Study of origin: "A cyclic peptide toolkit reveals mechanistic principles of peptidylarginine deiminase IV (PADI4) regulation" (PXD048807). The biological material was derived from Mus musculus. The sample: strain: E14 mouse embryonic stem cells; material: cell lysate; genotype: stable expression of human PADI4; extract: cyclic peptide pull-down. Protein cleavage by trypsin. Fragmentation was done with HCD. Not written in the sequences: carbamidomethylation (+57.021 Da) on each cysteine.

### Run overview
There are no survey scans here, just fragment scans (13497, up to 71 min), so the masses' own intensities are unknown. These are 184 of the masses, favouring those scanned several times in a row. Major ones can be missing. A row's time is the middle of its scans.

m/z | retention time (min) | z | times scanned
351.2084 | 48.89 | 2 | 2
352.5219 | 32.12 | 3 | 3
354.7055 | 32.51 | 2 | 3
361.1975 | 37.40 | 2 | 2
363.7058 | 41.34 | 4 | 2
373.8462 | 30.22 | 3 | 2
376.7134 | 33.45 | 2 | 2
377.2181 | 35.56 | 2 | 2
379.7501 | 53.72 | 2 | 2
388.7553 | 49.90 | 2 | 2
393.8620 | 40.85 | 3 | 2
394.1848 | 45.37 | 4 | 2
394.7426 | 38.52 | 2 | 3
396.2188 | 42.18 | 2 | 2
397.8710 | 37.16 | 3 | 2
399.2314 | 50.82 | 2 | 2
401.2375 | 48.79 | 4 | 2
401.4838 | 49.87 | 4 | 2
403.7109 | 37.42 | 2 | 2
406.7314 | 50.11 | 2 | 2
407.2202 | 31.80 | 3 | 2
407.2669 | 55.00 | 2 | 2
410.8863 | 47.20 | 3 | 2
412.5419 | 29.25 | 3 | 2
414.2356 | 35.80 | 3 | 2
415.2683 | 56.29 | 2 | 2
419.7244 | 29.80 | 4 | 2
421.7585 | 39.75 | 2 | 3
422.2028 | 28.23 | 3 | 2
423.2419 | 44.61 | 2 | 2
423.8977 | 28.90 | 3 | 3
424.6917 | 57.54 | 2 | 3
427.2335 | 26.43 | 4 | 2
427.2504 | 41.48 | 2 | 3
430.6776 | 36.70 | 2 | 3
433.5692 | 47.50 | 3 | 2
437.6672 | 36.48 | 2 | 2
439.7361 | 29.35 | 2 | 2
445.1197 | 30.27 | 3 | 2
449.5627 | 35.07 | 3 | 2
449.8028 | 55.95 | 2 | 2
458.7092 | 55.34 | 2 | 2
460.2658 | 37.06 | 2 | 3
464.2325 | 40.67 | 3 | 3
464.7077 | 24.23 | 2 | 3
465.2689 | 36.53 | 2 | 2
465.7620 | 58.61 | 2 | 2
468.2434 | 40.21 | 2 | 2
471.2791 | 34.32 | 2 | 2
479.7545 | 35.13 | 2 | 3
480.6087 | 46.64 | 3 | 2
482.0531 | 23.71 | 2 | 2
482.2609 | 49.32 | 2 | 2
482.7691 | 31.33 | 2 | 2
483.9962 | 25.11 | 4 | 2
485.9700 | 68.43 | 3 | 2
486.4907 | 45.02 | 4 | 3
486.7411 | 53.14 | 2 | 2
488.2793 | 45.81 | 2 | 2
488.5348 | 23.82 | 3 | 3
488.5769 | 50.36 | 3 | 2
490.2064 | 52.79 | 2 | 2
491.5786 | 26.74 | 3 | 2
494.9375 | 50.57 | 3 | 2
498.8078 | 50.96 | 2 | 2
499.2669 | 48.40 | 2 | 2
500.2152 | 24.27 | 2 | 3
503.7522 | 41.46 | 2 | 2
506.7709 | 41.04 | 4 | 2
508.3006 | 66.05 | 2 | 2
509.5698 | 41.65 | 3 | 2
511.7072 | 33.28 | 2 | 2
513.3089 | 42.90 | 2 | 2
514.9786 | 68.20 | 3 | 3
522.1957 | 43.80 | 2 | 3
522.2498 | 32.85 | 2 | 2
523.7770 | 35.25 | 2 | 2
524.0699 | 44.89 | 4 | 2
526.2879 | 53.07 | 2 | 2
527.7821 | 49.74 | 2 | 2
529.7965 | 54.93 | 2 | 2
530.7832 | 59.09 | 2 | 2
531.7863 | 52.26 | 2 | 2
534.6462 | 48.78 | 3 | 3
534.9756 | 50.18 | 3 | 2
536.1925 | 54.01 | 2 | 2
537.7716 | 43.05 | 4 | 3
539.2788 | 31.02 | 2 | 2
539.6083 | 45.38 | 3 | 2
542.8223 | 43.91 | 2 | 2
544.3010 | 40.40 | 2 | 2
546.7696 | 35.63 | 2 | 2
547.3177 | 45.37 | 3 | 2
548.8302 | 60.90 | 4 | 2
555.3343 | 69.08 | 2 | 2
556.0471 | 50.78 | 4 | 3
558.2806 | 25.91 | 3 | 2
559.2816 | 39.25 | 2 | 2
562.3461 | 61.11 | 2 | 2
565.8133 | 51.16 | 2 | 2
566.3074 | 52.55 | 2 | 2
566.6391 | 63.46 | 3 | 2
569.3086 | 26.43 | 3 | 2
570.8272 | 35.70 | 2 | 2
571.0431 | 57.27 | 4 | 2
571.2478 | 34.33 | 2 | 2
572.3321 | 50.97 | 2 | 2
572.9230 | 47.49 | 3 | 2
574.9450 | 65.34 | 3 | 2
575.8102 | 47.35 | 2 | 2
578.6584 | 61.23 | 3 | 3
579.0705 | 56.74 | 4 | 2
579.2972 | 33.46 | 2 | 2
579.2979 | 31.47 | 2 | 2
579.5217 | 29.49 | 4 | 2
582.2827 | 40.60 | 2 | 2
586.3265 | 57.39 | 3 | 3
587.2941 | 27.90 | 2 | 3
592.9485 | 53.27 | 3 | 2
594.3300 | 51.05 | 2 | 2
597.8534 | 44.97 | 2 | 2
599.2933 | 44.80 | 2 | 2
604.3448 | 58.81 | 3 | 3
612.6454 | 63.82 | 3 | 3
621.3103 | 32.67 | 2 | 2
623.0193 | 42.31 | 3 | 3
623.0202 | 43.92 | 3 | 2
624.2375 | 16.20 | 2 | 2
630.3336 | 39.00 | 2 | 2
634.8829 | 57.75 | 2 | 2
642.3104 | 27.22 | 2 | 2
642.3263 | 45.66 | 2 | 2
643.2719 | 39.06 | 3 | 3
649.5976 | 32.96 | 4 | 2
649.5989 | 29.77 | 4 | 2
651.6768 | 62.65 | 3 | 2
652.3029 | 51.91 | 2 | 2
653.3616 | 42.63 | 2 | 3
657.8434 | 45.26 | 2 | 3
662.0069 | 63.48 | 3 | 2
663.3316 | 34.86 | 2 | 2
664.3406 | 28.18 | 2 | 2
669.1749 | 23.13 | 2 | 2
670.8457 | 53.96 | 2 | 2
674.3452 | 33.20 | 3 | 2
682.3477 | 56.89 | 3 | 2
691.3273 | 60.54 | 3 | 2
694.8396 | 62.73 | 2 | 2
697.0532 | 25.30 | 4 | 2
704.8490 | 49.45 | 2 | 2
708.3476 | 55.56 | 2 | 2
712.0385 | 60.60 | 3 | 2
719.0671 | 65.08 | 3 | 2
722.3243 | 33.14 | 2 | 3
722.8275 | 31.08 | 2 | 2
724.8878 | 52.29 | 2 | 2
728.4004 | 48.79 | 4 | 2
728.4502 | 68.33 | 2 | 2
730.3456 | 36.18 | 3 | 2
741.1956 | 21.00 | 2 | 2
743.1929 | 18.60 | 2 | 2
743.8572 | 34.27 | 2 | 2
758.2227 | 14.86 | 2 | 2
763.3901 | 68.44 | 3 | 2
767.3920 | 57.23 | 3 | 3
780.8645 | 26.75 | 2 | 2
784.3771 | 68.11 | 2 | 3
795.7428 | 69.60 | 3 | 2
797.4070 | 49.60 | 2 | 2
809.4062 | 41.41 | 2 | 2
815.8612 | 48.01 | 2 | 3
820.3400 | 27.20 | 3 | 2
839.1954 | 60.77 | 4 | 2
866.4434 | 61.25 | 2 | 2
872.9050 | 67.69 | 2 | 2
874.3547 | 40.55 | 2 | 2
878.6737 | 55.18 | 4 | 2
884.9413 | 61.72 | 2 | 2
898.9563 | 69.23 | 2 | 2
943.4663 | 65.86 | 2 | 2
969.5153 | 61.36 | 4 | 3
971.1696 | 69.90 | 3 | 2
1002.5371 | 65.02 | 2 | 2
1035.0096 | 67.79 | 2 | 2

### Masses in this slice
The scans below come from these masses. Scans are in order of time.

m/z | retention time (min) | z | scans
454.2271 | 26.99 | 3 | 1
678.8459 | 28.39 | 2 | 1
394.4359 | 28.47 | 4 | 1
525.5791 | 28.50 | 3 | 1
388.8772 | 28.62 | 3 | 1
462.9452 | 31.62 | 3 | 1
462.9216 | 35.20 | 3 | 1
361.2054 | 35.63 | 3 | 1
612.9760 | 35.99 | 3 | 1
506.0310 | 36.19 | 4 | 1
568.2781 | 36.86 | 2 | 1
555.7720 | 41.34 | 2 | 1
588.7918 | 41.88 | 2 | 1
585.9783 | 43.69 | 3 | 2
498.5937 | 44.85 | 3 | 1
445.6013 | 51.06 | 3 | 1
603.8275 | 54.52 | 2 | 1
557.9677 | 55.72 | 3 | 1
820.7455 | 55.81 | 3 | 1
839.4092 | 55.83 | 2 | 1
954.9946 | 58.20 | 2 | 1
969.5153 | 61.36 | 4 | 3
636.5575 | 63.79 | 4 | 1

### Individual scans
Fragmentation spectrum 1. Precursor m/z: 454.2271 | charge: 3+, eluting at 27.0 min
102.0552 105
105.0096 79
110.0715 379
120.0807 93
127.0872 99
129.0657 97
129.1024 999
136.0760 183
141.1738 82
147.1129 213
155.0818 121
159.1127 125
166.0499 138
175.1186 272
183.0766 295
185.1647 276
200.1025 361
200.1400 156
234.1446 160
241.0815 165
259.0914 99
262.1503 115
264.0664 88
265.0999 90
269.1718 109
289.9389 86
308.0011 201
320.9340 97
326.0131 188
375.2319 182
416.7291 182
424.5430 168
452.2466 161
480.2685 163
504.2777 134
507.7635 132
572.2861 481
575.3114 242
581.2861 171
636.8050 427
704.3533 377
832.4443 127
Sequences that fit:
#1 AQEEAKEAELSR (prob. 0.99)
Interpreted peaks: 572.29: y(10)-H2O²⁺, 636.81: y(11)-NH3²⁺, 704.35: y(6), 200.10: b(2), 183.08: b(2)-NH3, 175.12: y(1), 575.31: y(5), 416.73: y(7)²⁺, 375.23: y(3), 581.29: y(10)²⁺, 241.08: EE-H2O internal, 452.25: y(8)²⁺, 200.14: AK internal, 504.28: y(4), 507.76: y(9)-H2O²⁺, 832.44: y(7), 262.15: y(2), 102.06: immonium E, 259.09: EE internal

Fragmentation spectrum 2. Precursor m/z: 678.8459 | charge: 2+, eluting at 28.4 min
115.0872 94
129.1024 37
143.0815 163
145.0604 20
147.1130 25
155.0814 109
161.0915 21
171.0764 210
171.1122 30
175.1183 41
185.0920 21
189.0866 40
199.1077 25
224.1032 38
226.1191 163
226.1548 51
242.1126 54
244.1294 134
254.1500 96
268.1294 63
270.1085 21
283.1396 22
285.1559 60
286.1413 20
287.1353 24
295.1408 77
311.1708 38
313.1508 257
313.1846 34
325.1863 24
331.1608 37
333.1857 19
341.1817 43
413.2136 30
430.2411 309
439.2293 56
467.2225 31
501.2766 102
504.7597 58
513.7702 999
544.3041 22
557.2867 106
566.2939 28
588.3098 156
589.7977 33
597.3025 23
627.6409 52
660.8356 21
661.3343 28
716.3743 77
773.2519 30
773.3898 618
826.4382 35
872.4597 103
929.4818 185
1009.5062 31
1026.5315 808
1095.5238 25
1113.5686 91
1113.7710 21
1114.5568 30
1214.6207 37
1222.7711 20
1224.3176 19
Sequences that fit:
#1 AATSPGVGQSAPGTR (prob. 0.99)
Interpreted peaks: 513.77: y(11)²⁺, 1026.53: y(11), 773.39: y(8), 430.24: y(4), 313.15: b(4)-H2O, 171.08: TS-H2O internal, 929.48: y(10), 226.12: b(3)-H2O, 143.08: b(2), 588.31: y(6), 244.13: b(3), 155.08: PG internal, 557.29: y(12)²⁺, 872.46: y(9), 501.28: y(5), 254.15: PGV internal, 115.09: a(2), 1113.57: y(12), 716.37: y(7), 268.13: TSP-H2O internal, 285.16: VGQ internal, 504.76: y(11)-H2O²⁺, 439.23: PGVGQ internal, 242.11: SPG internal, 341.18: SPGV internal, 175.12: y(1), 189.09: TS internal, 224.10: SPG-H2O internal, 311.17: PGVG internal, 1214.62: y(13), 331.16: b(4), 467.22: b(6)-H2O, 1009.51: y(11)-NH3, 413.21: y(4)-NH3, 566.29: b(7)-H2O, 287.14: QSA internal, 161.09: TS-CO internal, 185.09: SP internal, 286.14: TSP internal, 333.19: y(3)

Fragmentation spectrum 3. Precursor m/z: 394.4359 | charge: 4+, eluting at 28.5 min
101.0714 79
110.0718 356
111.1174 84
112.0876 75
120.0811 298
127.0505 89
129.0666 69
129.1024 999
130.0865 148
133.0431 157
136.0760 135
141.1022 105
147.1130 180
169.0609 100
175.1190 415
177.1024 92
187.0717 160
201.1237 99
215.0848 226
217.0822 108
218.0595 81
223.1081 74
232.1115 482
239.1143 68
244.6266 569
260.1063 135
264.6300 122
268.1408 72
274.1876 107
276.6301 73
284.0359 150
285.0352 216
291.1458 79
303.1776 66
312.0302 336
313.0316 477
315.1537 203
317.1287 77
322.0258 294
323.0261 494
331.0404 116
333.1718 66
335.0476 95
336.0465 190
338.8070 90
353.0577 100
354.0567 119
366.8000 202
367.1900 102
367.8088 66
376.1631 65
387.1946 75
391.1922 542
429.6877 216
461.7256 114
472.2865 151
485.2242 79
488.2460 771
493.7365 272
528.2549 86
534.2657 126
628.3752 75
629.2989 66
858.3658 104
Sequences that fit:
#1 CVTDIKNDTHSER (prob. 0.99)
Interpreted peaks: 391.19: y(3), 232.11: a(2), 175.12: y(1), 110.07: immonium H, 493.74: y(8)²⁺, 429.69: y(7)²⁺, 315.15: y(5)²⁺, 133.04: a(1), 260.11: b(2), 264.63: y(4)²⁺, 858.37: y(7), 367.19: y(9)³⁺, 528.25: y(4), 485.22: y(8)-NH3²⁺, 112.09: immonium R-NH3, 629.30: y(5)

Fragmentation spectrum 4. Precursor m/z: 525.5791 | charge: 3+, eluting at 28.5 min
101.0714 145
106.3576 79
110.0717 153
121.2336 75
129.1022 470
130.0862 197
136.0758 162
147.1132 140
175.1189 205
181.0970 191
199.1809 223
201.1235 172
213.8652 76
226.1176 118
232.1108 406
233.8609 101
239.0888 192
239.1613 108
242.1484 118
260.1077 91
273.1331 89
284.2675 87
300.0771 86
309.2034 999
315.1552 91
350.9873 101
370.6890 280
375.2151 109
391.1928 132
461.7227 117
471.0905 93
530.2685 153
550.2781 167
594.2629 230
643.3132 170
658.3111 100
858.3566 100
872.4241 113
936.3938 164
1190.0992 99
Same neutral mass as scan 3, in a different charge state and at about the same time. Shared peaks include scan 3's b(2), y(1), y(3), y(5)²⁺ and y(7).
Sequences that fit:
#1 CVTDIKNDTHSER (prob. 0.99)
Interpreted peaks: 232.11: a(2), 175.12: y(1), 550.28: y(9)²⁺, 110.07: immonium H, 391.19: y(3), 658.31: y(11)²⁺, 858.36: y(7), 260.11: b(2), 315.16: y(5)²⁺

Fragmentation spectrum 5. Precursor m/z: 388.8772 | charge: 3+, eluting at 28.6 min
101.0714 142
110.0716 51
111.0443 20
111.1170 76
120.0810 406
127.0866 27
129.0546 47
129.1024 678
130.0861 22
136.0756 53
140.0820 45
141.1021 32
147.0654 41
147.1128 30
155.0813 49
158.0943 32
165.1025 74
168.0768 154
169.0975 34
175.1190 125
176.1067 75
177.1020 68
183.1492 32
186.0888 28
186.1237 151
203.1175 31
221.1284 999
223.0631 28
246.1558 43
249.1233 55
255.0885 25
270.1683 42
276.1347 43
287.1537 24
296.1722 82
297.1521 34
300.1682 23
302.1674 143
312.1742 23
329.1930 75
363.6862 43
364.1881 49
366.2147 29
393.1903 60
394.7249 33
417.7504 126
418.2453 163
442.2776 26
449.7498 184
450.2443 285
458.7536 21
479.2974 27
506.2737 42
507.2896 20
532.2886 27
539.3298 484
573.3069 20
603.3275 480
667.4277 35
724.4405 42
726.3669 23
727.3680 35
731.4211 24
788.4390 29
Sequences that fit:
#1 TFQGKPIM[+15.9949]AR (prob. 0.99)
Interpreted peaks: 221.13: a(2), 539.33: y(5)-CH4SO, 603.33: y(5), 120.08: immonium F, 450.24: y(8)-NH3²⁺, 186.12: GK internal, 302.17: y(5)²⁺, 101.07: immonium Q, 175.12: y(1), 329.19: y(3)-CH4SO, 393.19: y(3), 249.12: b(2), 246.16: y(2), 276.13: FQ internal, 270.17: y(5)-CH4SO²⁺, 724.44: y(7)-CH4SO, 506.27: y(4), 667.43: y(6)-CH4SO, 394.72: y(7)²⁺, 158.09: y(1)-NH3, 366.21: y(6)²⁺, 788.44: y(7), 186.09: QG internal, 532.29: y(9)²⁺, 442.28: y(4)-CH4SO, 731.42: y(6), 458.75: y(8)²⁺

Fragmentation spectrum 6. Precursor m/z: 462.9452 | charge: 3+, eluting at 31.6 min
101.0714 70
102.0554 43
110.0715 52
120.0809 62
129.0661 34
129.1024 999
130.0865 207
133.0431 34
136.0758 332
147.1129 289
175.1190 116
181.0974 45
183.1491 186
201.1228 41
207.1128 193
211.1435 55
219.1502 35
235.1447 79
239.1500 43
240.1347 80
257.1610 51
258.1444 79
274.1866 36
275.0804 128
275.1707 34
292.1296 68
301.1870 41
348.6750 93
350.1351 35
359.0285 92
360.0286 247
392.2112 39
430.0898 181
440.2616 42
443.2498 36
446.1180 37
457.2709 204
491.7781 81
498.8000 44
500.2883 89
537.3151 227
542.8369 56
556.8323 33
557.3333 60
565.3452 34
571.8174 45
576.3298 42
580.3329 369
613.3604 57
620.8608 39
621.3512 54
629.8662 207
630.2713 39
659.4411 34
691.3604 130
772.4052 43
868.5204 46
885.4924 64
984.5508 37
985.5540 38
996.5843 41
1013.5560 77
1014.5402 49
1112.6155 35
Sequences that fit:
#1 KVYQVRPQLQK (prob. 0.99)
Interpreted peaks: 129.10: y(1)-H2O, 580.33: y(9)²⁺, 136.08: immonium Y, 147.11: y(1), 629.87: y(10)²⁺, 130.09: y(1)-NH3, 457.27: prec-NH3³⁺, 500.29: b(8)²⁺, 491.78: b(8)-NH3²⁺, 258.14: y(2)-NH3, 101.07: immonium Q, 613.36: y(5), 211.14: b(2)-NH3, 621.35: y(10)-NH3²⁺, 257.16: y(2)-H2O, 571.82: y(9)-NH3²⁺, 498.80: y(8)²⁺, 996.58: y(8), 620.86: b(10)²⁺, 275.17: y(2), 556.83: b(9)²⁺

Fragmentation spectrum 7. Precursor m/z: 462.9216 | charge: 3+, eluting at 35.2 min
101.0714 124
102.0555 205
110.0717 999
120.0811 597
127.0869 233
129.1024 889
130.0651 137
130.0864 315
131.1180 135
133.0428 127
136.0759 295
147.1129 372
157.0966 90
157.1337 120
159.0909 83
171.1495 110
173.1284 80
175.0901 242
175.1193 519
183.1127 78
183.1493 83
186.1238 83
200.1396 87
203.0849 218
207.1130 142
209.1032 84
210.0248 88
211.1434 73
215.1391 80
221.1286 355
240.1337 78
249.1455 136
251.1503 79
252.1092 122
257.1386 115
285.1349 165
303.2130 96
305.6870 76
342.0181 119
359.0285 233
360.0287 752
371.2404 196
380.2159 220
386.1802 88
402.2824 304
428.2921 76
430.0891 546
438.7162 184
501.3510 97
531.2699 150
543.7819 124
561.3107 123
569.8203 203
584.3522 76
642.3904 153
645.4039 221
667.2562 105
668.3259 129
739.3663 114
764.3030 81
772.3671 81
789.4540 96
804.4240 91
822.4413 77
Sequences that fit:
#1 TFHNLEGSVVKR (prob. 0.99)
Interpreted peaks: 110.07: immonium H, 120.08: immonium F, 175.12: y(1), 221.13: a(2), 402.28: y(3), 645.40: y(6), 380.22: y(10)³⁺, 102.06: immonium E, 569.82: y(10)²⁺, 561.31: y(10)-NH3²⁺, 501.35: y(4), 303.21: y(2), 386.18: b(3)

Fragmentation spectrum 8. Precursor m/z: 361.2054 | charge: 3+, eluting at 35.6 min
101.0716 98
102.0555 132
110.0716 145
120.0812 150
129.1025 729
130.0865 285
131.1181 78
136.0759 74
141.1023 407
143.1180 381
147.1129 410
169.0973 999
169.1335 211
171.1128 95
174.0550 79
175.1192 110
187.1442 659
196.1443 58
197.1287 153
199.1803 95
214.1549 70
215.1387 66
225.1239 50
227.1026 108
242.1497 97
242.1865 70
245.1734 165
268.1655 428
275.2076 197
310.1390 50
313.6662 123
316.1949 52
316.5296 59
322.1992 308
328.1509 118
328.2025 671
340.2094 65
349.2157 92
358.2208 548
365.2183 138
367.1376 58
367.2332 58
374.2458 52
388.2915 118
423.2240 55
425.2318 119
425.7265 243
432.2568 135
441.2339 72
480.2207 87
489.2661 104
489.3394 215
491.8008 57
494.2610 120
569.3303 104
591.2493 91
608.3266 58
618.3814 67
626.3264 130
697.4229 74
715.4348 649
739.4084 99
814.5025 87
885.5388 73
Sequences that fit:
#1 TLQLHDNIK (prob. 0.99)
Interpreted peaks: 129.10: y(1)-H2O, 187.14: a(2), 147.11: y(1), 130.09: y(1)-NH3, 425.73: y(7)-NH3²⁺, 197.13: b(2)-H2O, 110.07: immonium H, 626.33: y(5), 313.67: y(5)²⁺, 425.23: y(7)-H2O²⁺, 489.27: y(4), 739.41: y(6), 101.07: immonium Q, 480.22: LHDN internal, 242.19: y(2)-H2O, 215.14: b(2), 367.14: HDN internal
Probably co-isolated: VPAVPETLKK/3 at m/z 361.23, with 268.17: b(3), 275.21: y(2), 367.23: b(4), 388.29: y(3), 489.34: y(4), 618.38: y(5), 715.43: y(6), 814.50: y(7), 885.54: y(8)

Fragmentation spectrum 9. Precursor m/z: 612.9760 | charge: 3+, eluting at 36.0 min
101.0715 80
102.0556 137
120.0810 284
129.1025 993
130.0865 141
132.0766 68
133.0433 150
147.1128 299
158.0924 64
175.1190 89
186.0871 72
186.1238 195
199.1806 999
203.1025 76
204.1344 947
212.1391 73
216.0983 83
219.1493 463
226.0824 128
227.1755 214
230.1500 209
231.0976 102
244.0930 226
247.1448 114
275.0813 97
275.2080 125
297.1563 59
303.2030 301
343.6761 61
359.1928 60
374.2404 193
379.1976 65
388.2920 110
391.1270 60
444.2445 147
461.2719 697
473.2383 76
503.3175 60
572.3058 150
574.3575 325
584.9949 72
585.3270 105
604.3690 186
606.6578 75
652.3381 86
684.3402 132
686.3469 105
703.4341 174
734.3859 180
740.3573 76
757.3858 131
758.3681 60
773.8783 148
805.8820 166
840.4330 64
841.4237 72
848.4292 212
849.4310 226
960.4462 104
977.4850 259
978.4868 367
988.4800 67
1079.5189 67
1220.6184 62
Sequences that fit:
#1 LINEM[+15.9949]GGM[+15.9949]QQVTDLKK (prob. 0.99)
Interpreted peaks: 199.18: a(2), 129.10: y(1)-H2O, 147.11: y(1), 227.18: b(2), 604.37: y(5), 703.43: y(6), 805.88: y(14)²⁺, 773.88: y(14)-CH4SO²⁺, 130.09: y(1)-NH3, 102.06: immonium E, 684.34: y(12)²⁺, 275.21: y(2), 388.29: y(3), 652.34: y(12)-CH4SO²⁺, 101.07: immonium Q, 1220.62: y(11), 503.32: y(4), 391.13: NEM[+15.9949] internal

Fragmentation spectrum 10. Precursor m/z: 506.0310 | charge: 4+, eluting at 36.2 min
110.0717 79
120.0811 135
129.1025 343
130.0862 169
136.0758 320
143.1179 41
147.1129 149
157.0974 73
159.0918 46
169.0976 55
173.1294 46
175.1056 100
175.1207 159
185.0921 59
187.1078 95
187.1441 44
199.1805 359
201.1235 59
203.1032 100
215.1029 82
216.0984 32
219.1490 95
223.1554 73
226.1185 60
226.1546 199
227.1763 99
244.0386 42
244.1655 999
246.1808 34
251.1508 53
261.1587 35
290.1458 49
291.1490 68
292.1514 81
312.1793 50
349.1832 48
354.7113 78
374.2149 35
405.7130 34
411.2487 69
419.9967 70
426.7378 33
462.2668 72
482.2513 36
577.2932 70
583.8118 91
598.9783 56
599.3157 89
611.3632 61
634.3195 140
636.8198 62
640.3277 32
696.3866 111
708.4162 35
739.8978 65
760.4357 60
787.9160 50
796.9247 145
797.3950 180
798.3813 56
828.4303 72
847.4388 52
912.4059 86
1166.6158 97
Sequences that fit:
#1 LLTTNSPKPQISDRPPEK (prob. 0.95)
Interpreted peaks: 199.18: a(2), 129.10: y(1)-H2O, 130.09: y(1)-NH3, 147.11: y(1), 796.92: y(14)²⁺, 696.39: y(12)²⁺, 227.18: b(2), 1166.62: y(10), 187.11: y(3)²⁺, 583.81: y(10)²⁺, 599.32: y(16)³⁺ 13C, 739.90: y(13)²⁺, 598.98: y(16)³⁺, 847.44: y(15)²⁺, 787.92: y(14)-H2O²⁺, 405.71: y(7)-H2O²⁺

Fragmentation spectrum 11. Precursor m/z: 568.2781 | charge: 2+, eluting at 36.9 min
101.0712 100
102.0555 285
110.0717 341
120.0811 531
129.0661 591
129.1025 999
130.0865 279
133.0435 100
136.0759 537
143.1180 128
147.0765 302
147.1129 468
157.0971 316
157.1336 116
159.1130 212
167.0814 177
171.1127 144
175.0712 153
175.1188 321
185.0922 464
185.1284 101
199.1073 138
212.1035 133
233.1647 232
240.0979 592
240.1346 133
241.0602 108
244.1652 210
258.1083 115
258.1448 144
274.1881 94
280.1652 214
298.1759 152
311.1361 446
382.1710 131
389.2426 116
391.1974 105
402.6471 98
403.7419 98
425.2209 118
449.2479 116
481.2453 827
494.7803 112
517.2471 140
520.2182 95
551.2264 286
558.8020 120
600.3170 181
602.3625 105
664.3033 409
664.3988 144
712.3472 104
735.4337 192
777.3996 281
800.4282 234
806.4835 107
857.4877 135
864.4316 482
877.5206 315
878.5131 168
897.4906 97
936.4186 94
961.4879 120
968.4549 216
Sequences that fit:
#1 SSPSIICM[+15.9949]PK (prob. 0.99)
Interpreted peaks: 129.10: y(1)-H2O, 481.25: y(8)²⁺, 864.43: y(7), 147.11: y(1), 147.08: a(2), 551.23: y(4), 777.40: y(6), 130.09: y(1)-NH3, 800.43: y(7)-CH4SO, 280.17: PSI-H2O internal, 244.17: y(2), 600.32: y(5)-CH4SO, 175.07: b(2), 298.18: PSI internal, 961.49: y(8), 449.25: y(8)-CH4SO²⁺, 391.20: y(3), 133.04: immonium C(cam), 897.49: y(8)-CH4SO

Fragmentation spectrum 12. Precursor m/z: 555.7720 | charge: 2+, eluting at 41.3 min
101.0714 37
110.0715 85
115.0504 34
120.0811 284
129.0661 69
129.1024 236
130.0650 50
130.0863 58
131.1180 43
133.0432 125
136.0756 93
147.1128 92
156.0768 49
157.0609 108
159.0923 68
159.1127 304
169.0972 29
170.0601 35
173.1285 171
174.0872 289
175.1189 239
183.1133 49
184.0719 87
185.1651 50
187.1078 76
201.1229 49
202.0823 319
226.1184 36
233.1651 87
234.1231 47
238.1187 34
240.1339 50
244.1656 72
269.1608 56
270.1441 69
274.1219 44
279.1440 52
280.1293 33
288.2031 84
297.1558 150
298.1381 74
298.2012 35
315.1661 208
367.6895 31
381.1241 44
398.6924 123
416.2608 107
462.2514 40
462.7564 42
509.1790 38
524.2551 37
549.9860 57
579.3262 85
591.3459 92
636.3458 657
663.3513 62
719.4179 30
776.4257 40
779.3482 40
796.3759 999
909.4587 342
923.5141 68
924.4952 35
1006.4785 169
Sequences that fit:
#1 NSLCGYQIR (prob. 0.99)
Interpreted peaks: 796.38: y(6), 636.35: y(5), 909.46: y(7), 202.08: b(2), 174.09: a(2), 175.12: y(1), 315.17: b(3), 173.13: SL-CO internal, 297.16: b(3)-H2O, 133.04: immonium C(cam), 398.69: y(6)²⁺, 416.26: y(3), 136.08: immonium Y, 184.07: b(2)-H2O, 579.33: y(4), 288.20: y(2), 298.14: b(3)-NH3, 183.11: SL-H2O internal, 201.12: SL internal, 274.12: LC internal, 381.12: CGY internal, 779.35: y(6)-NH3, 509.18: CGYQ internal, 101.07: immonium Q

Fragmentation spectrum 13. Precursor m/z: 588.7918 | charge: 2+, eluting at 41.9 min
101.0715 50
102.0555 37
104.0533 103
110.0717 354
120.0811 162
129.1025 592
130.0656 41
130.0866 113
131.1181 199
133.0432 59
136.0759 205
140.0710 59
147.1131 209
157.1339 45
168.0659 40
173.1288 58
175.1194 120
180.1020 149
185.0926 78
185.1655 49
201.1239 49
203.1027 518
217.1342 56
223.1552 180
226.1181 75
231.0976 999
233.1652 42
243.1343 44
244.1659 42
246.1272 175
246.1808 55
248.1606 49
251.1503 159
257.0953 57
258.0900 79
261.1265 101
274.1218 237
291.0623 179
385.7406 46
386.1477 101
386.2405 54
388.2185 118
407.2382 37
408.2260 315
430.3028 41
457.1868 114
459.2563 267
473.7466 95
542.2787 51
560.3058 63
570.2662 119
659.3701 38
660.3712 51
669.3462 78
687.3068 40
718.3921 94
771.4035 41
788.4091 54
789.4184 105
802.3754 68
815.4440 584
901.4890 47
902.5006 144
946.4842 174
Sequences that fit:
#1 TEMPCQALVK (prob. 0.99)
Interpreted peaks: 231.10: b(2), 129.10: y(1)-H2O, 815.44: y(7), 203.10: a(2), 408.23: y(7)²⁺, 147.11: y(1), 946.48: y(8), 570.27: PCQAL internal, 457.19: PCQA internal, 130.09: y(1)-NH3, 104.05: immonium M, 386.15: PCQ internal, 473.75: y(8)²⁺, 718.39: y(6), 133.04: immonium C(cam), 246.18: y(2), 101.07: immonium Q, 430.30: y(4), 102.06: immonium E

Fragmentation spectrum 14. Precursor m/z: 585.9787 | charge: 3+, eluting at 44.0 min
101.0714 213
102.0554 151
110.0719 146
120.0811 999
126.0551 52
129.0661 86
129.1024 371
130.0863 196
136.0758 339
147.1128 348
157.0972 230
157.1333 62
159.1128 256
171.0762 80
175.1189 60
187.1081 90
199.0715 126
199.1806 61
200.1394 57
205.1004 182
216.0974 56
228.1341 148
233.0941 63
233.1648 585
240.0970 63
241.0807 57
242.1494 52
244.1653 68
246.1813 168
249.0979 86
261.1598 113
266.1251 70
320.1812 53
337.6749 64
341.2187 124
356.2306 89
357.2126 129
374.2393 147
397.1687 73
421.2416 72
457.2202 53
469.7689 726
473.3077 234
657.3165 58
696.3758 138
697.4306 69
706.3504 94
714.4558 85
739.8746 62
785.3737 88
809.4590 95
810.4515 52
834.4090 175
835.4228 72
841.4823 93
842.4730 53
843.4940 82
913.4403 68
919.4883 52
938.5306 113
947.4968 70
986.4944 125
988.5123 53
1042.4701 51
Sequences that fit:
#1 FLQHMQQEQIVQVK (prob. 0.99)
Interpreted peaks: 120.08: immonium F, 233.16: a(2), 129.10: y(1)-H2O, 147.11: y(1), 473.31: y(4), 101.07: immonium Q, 130.09: y(1)-NH3, 246.18: y(2), 102.06: immonium E, 228.13: VQ internal, 374.24: y(3), 110.07: immonium H, 357.21: y(3)-NH3, 341.22: QIV internal, 261.16: b(2), 356.23: y(3)-H2O, 785.37: b(6), 714.46: y(6), 843.49: y(7), 266.13: QH internal, 697.43: y(6)-NH3, 913.44: b(7), 739.87: y(12)-NH3²⁺, 657.32: b(5), 200.14: VQ-CO internal, 457.22: b(7)²⁺, 242.15: LQ internal, 1042.47: b(8)

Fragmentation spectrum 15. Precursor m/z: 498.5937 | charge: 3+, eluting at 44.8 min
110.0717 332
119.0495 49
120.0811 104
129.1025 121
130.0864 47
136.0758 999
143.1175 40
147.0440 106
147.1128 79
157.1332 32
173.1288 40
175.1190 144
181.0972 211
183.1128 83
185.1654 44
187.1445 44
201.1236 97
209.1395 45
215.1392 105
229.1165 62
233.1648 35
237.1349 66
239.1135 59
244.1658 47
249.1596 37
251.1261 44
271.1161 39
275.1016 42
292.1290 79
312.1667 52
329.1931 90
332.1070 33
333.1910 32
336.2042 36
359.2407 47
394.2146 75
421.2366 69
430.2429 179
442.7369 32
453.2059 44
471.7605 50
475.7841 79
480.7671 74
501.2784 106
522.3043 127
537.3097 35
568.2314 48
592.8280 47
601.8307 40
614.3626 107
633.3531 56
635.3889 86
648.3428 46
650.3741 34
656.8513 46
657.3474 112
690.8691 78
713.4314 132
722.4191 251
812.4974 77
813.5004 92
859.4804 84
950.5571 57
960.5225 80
Sequences that fit:
#1 YQEITHSIYLAR (prob. 0.90)
Interpreted peaks: 136.08: immonium Y, 110.07: immonium H, 722.42: y(6), 430.24: y(7)²⁺, 175.12: y(1), 522.30: y(4), 657.35: y(11)-NH3²⁺, 215.14: IT internal, 201.12: SI internal, 635.39: y(5), 859.48: y(7), 183.11: SI-H2O internal, 960.52: y(8), 292.13: b(2), 480.77: y(8)²⁺, 421.24: y(7)-H2O²⁺, 239.11: TH internal, 471.76: y(8)-H2O²⁺, 592.83: y(10)-H2O²⁺, 359.24: y(3), 656.85: y(11)-H2O²⁺, 187.14: IT-CO internal, 275.10: b(2)-NH3, 173.13: SI-CO internal, 601.83: y(10)²⁺, 537.31: y(9)²⁺

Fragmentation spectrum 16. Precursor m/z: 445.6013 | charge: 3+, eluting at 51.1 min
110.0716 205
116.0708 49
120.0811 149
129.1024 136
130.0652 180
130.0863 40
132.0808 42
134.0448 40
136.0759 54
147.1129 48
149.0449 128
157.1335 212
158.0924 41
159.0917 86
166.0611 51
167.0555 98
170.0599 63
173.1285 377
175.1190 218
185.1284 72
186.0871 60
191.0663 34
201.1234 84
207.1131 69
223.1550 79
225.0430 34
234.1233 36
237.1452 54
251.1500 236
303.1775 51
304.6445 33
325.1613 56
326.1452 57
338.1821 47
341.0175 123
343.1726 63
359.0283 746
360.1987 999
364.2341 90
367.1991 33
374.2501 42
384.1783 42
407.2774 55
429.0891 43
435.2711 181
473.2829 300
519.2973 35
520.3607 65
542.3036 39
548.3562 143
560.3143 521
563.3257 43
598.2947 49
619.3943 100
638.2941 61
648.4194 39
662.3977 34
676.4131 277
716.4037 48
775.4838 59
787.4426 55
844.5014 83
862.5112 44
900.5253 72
Sequences that fit:
#1 ALIHLAGVSLGQR (prob. 0.99)
Interpreted peaks: 360.20: y(3), 560.31: y(5), 173.13: SL-CO internal, 473.28: y(4), 676.41: b(7), 251.15: IH internal, 175.12: y(1), 157.13: a(2), 110.07: immonium H, 435.27: b(4), 548.36: b(5), 619.39: b(6), 364.23: LIH internal, 201.12: SL internal, 844.50: b(9)-H2O, 223.16: IH-CO internal, 185.13: b(2), 900.53: y(9), 520.36: a(5), 343.17: y(3)-NH3, 186.09: GQ internal, 775.48: b(8), 787.44: y(8), 407.28: a(4), 237.15: y(4)²⁺, 303.18: y(2), 716.40: y(7), 862.51: b(9), 158.09: y(1)-NH3, 648.42: a(7), 542.30: y(5)-H2O, 519.30: y(10)²⁺

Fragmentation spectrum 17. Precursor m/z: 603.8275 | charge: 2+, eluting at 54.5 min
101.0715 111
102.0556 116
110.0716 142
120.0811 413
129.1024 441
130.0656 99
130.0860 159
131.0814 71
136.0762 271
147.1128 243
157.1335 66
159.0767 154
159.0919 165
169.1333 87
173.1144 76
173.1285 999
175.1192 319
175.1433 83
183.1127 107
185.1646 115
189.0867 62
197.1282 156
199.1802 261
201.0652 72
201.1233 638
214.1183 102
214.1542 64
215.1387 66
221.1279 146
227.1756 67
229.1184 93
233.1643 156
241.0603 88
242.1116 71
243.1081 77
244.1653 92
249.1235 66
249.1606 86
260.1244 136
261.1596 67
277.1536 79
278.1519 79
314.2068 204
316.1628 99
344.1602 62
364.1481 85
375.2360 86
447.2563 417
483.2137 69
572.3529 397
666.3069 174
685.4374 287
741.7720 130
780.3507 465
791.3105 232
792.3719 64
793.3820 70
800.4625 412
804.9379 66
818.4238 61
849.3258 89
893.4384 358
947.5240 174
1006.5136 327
Sequences that fit:
#1 TGTFDLGQVIR (prob. 0.99)
Interpreted peaks: 120.08: immonium F, 800.46: y(7), 572.35: y(5), 175.12: y(1), 685.44: y(6), 947.52: y(8), 159.08: b(2), 260.12: b(3), 101.07: immonium Q, 364.15: TFD internal, 131.08: a(2), 242.11: b(3)-H2O

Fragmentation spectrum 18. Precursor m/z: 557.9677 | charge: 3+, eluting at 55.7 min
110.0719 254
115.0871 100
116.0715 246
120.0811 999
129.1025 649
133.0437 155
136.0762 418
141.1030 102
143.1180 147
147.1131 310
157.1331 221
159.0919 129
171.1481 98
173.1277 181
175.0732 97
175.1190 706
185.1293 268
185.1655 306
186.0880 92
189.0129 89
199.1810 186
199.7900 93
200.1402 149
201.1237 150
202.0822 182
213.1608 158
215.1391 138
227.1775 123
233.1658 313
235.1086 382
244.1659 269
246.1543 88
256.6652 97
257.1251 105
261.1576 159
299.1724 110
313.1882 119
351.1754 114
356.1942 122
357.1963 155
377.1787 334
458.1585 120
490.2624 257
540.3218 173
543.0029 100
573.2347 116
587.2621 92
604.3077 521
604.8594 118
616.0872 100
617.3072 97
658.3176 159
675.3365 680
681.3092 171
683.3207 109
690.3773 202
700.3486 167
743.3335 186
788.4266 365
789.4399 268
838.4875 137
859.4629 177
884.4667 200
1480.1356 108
Sequences that fit:
#1 LAQQVCLAIANISDR (prob. 0.99)
Interpreted peaks: 175.12: y(1), 675.34: y(6), 604.31: y(5), 788.43: y(7), 377.18: y(3), 185.13: b(2), 490.26: y(4), 157.13: a(2), 884.47: b(8), 859.46: y(8), 540.32: b(5), 700.35: b(6), 658.32: y(6)-NH3, 133.04: immonium C(cam), 356.19: QQV internal, 313.19: b(3), 299.17: IAN internal, 683.32: b(6)-NH3

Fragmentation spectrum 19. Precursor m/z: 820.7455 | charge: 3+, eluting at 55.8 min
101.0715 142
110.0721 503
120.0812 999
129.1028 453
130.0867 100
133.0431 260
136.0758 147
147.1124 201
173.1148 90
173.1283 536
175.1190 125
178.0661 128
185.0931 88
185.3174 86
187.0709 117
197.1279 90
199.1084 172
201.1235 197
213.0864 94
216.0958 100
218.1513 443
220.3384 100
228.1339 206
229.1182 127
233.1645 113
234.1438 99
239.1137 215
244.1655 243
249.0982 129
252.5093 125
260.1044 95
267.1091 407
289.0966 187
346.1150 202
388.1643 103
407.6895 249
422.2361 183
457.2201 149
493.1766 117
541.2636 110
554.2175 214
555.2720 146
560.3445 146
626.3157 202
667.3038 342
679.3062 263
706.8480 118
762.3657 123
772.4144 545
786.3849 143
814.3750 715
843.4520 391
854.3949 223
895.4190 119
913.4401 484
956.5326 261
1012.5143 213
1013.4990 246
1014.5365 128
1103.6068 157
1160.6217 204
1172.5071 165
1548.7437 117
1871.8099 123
Sequences that fit:
#1 HESAEIFVVCQGFLAPDKVDAK (prob. 0.99)
Interpreted peaks: 120.08: immonium F, 814.38: b(7), 772.41: y(7), 110.07: immonium H, 913.44: b(8), 129.10: y(1)-H2O, 218.15: y(2), 267.11: b(2), 843.45: y(8), 667.30: b(6), 679.31: b(12)²⁺, 956.53: y(9), 133.04: immonium C(cam), 407.69: b(7)²⁺, 239.11: a(2), 554.22: b(5), 1012.51: b(9), 1160.62: y(11), 626.32: PDKVDA internal, 346.12: CQG internal, 147.11: y(1), 201.12: y(2)-NH3, 289.10: CQ internal, 422.24: y(8)²⁺, 1103.61: y(10), 457.22: b(8)²⁺, 560.34: y(5), 555.27: PDKVD internal, 101.07: immonium Q, 249.10: b(2)-H2O, 895.42: b(8)-H2O, 187.07: DA internal, 388.16: VCQ internal, 130.09: y(1)-NH3, 260.10: VC internal, 213.09: PD internal, 185.09: PD-CO internal

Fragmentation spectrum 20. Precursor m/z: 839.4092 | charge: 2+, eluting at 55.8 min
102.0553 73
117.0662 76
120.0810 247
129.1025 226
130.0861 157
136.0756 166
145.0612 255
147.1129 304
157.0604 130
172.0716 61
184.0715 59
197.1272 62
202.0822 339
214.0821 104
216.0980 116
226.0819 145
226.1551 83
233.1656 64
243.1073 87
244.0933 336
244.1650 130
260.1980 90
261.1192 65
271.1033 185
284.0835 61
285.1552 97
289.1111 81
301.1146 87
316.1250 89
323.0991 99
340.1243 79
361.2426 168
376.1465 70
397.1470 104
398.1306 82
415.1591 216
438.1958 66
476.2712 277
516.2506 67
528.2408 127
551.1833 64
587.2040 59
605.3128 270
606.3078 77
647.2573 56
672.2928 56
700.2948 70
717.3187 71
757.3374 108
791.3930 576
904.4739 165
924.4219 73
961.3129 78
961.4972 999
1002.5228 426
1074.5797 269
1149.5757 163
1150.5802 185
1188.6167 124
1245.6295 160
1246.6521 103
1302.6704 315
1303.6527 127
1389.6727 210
Sequences that fit:
#1 SGGSSGGNLGLWEDTLK (prob. 0.99)
Interpreted peaks: 961.50: y(8), 791.39: y(6), 202.08: b(3), 1302.67: y(12), 147.11: y(1), 476.27: y(4), 605.31: y(5), 1074.58: y(9), 145.06: b(2), 129.10: y(1)-H2O, 415.16: b(6)-H2O, 271.10: b(4)-H2O, 361.24: y(3), 904.47: y(7), 1245.63: y(11), 130.09: y(1)-NH3, 1188.62: y(10), 285.16: GNL internal, 260.20: y(2), 316.13: SGGN internal, 289.11: b(4), 117.07: a(2), 102.06: immonium E, 717.32: b(9), 376.15: b(5), 700.29: b(9)-NH3, 261.12: a(4), 172.07: GN internal, 587.20: b(8)-NH3, 184.07: b(3)-H2O

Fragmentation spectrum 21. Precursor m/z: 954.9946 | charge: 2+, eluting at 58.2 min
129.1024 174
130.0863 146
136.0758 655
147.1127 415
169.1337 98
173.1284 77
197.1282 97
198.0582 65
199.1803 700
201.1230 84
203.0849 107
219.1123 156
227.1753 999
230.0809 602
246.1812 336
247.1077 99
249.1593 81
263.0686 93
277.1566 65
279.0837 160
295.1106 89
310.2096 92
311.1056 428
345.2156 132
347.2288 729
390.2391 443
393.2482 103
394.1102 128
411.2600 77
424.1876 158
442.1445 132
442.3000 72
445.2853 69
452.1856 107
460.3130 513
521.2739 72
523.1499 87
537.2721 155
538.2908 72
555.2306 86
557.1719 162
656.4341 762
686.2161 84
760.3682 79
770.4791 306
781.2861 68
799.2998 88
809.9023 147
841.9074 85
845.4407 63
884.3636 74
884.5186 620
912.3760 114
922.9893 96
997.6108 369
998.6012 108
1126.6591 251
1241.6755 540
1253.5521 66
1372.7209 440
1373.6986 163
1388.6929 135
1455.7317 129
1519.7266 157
Sequences that fit:
#1 ILYM[+15.9949]MDEINNPVLTVK (prob. 0.90)
#2 ILYMM[+15.9949]DEINNPVLTVK (prob. 0.05)
Interpreted peaks, assuming the first: 227.18: b(2), 656.43: y(6), 347.23: y(3), 199.18: a(2), 136.08: immonium Y, 884.52: y(8), 1241.68: y(11), 460.31: y(4), 390.24: b(3), 1372.72: y(12), 311.11: YM[+15.9949] internal, 147.11: y(1), 997.61: y(9), 246.18: y(2), 770.48: y(7), 1126.66: y(10), 129.10: y(1)-H2O, 557.17: YM[+15.9949]MD internal, 279.08: M[+15.9949]M internal, 424.19: LYM[+15.9949] internal, 537.27: b(4), 130.09: y(1)-NH3, 442.14: YM[+15.9949]M internal, 394.11: M[+15.9949]MD internal, 912.38: b(7), 169.13: PV-CO internal, 197.13: PV internal, 922.99: prec-CH4SO²⁺, 310.21: PVL internal, 523.15: M[+15.9949]MDE internal, 555.23: LYM[+15.9949]M internal, 841.91: y(14)²⁺, 201.12: TV internal, 249.16: LY-CO internal, 760.37: y(13)²⁺, 411.26: PVLT internal, 173.13: TV-CO internal, 442.30: y(4)-H2O, 1253.55: b(10), 277.16: LY internal

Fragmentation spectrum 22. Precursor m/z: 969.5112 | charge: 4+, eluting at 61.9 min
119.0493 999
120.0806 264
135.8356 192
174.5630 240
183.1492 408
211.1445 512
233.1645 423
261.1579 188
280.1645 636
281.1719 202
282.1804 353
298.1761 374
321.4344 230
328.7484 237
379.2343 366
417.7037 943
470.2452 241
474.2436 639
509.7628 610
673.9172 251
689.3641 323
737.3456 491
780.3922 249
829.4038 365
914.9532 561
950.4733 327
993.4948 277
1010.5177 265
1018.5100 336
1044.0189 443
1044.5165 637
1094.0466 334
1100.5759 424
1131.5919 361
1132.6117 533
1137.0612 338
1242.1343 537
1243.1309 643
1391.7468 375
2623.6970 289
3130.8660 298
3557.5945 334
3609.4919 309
Sequences that fit:
#1 IFPPESSAPAPLALPLSVTSAPTAVN[+0.9840]SSAPADKPLSNMK (prob. 0.80)
#2 other (prob. 0.20)
Interpreted peaks: 1044.52: y(21)²⁺, 280.16: PLS-H2O internal, 914.95: y(18)²⁺, 1100.58: y(10), 233.16: a(2), 1391.75: b(14), 298.18: PLS internal, 379.23: PAPL internal, 829.40: b(8), 282.18: APL internal, 1094.05: y(22)²⁺, 950.47: y(19)²⁺, 689.36: y(6), 120.08: immonium F, 780.39: y(15)²⁺, 261.16: b(2)

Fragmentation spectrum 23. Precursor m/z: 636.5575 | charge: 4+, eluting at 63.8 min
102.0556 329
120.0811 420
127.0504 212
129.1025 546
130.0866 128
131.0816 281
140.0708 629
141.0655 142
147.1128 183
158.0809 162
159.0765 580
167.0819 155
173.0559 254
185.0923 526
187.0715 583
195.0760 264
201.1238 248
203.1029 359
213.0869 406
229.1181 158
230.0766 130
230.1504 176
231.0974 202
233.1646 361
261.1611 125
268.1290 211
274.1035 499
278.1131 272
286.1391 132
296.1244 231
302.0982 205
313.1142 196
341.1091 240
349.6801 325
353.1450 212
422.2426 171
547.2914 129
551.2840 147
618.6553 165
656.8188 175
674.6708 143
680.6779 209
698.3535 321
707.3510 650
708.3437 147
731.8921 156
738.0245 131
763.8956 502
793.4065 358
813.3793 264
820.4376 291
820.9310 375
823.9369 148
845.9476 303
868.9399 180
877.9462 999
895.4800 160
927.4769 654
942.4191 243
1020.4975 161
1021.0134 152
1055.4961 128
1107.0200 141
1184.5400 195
Sequences that fit:
#1 ETTGDGEVDLLTKELEDFEM[+15.9949]KK (prob. 0.99)
Interpreted peaks: 877.95: y(14)²⁺, 927.48: y(15)²⁺, 707.35: y(11)²⁺, 187.07: GE internal, 159.08: TG internal, 129.10: y(1)-H2O, 763.90: y(12)²⁺, 274.10: TGD internal, 120.08: immonium F, 213.09: b(2)-H2O, 203.10: a(2), 102.06: a(1), 349.68: y(5)²⁺, 698.35: y(5), 845.95: y(14)-CH4SO²⁺, 820.44: y(13)²⁺, 131.08: TG-CO internal, 813.38: y(6), 173.06: GD internal, 201.12: EV-CO internal, 942.42: y(7), 268.13: GEV-H2O internal, 680.68: y(17)³⁺, 302.10: DGE internal, 231.10: b(2), 1184.54: y(9), 147.11: y(1), 868.94: y(14)-H2O²⁺, 230.15: TK internal, 656.82: y(10)²⁺, 422.24: y(3), 618.66: y(15)³⁺, 895.48: y(15)-CH4SO²⁺, 229.12: EV internal, 731.89: y(12)-CH4SO²⁺, 551.28: y(4), 141.07: TG-H2O internal, 286.14: GEV internal, 738.02: y(19)³⁺, 230.08: GDG internal, 547.29: y(13)³⁺, 130.09: y(1)-NH3, 1055.50: y(8)

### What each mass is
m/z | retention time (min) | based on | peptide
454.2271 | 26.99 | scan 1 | AQEEAKEAELSR
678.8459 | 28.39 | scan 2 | AATSPGVGQSAPGTR
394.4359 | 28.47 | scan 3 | CVTDIKNDTHSER
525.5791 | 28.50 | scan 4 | CVTDIKNDTHSER
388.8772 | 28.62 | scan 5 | TFQGKPIM[+15.9949]AR
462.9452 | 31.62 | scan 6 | KVYQVRPQLQK
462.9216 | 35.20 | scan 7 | TFHNLEGSVVKR
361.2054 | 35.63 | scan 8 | TLQLHDNIK
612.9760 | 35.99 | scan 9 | LINEM[+15.9949]GGM[+15.9949]QQVTDLKK
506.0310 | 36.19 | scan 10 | LLTTNSPKPQISDRPPEK
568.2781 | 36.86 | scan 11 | SSPSIICM[+15.9949]PK
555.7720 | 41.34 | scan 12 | NSLCGYQIR
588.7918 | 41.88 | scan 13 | TEMPCQALVK
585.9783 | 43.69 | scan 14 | FLQHMQQEQIVQVK
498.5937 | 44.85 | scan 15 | YQEITHSIYLAR
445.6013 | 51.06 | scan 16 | ALIHLAGVSLGQR
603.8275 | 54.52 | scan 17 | TGTFDLGQVIR
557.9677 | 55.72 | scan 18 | LAQQVCLAIANISDR
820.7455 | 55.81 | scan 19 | HESAEIFVVCQGFLAPDKVDAK
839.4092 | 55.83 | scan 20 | SGGSSGGNLGLWEDTLK
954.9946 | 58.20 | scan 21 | ILYM[+15.9949]MDEINNPVLTVK (site uncertain)
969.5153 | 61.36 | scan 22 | IFPPESSAPAPLALPLSVTSAPTAVN[+0.9840]SSAPADKPLSNMK (uncertain)
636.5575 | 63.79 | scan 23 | ETTGDGEVDLLTKELEDFEM[+15.9949]KK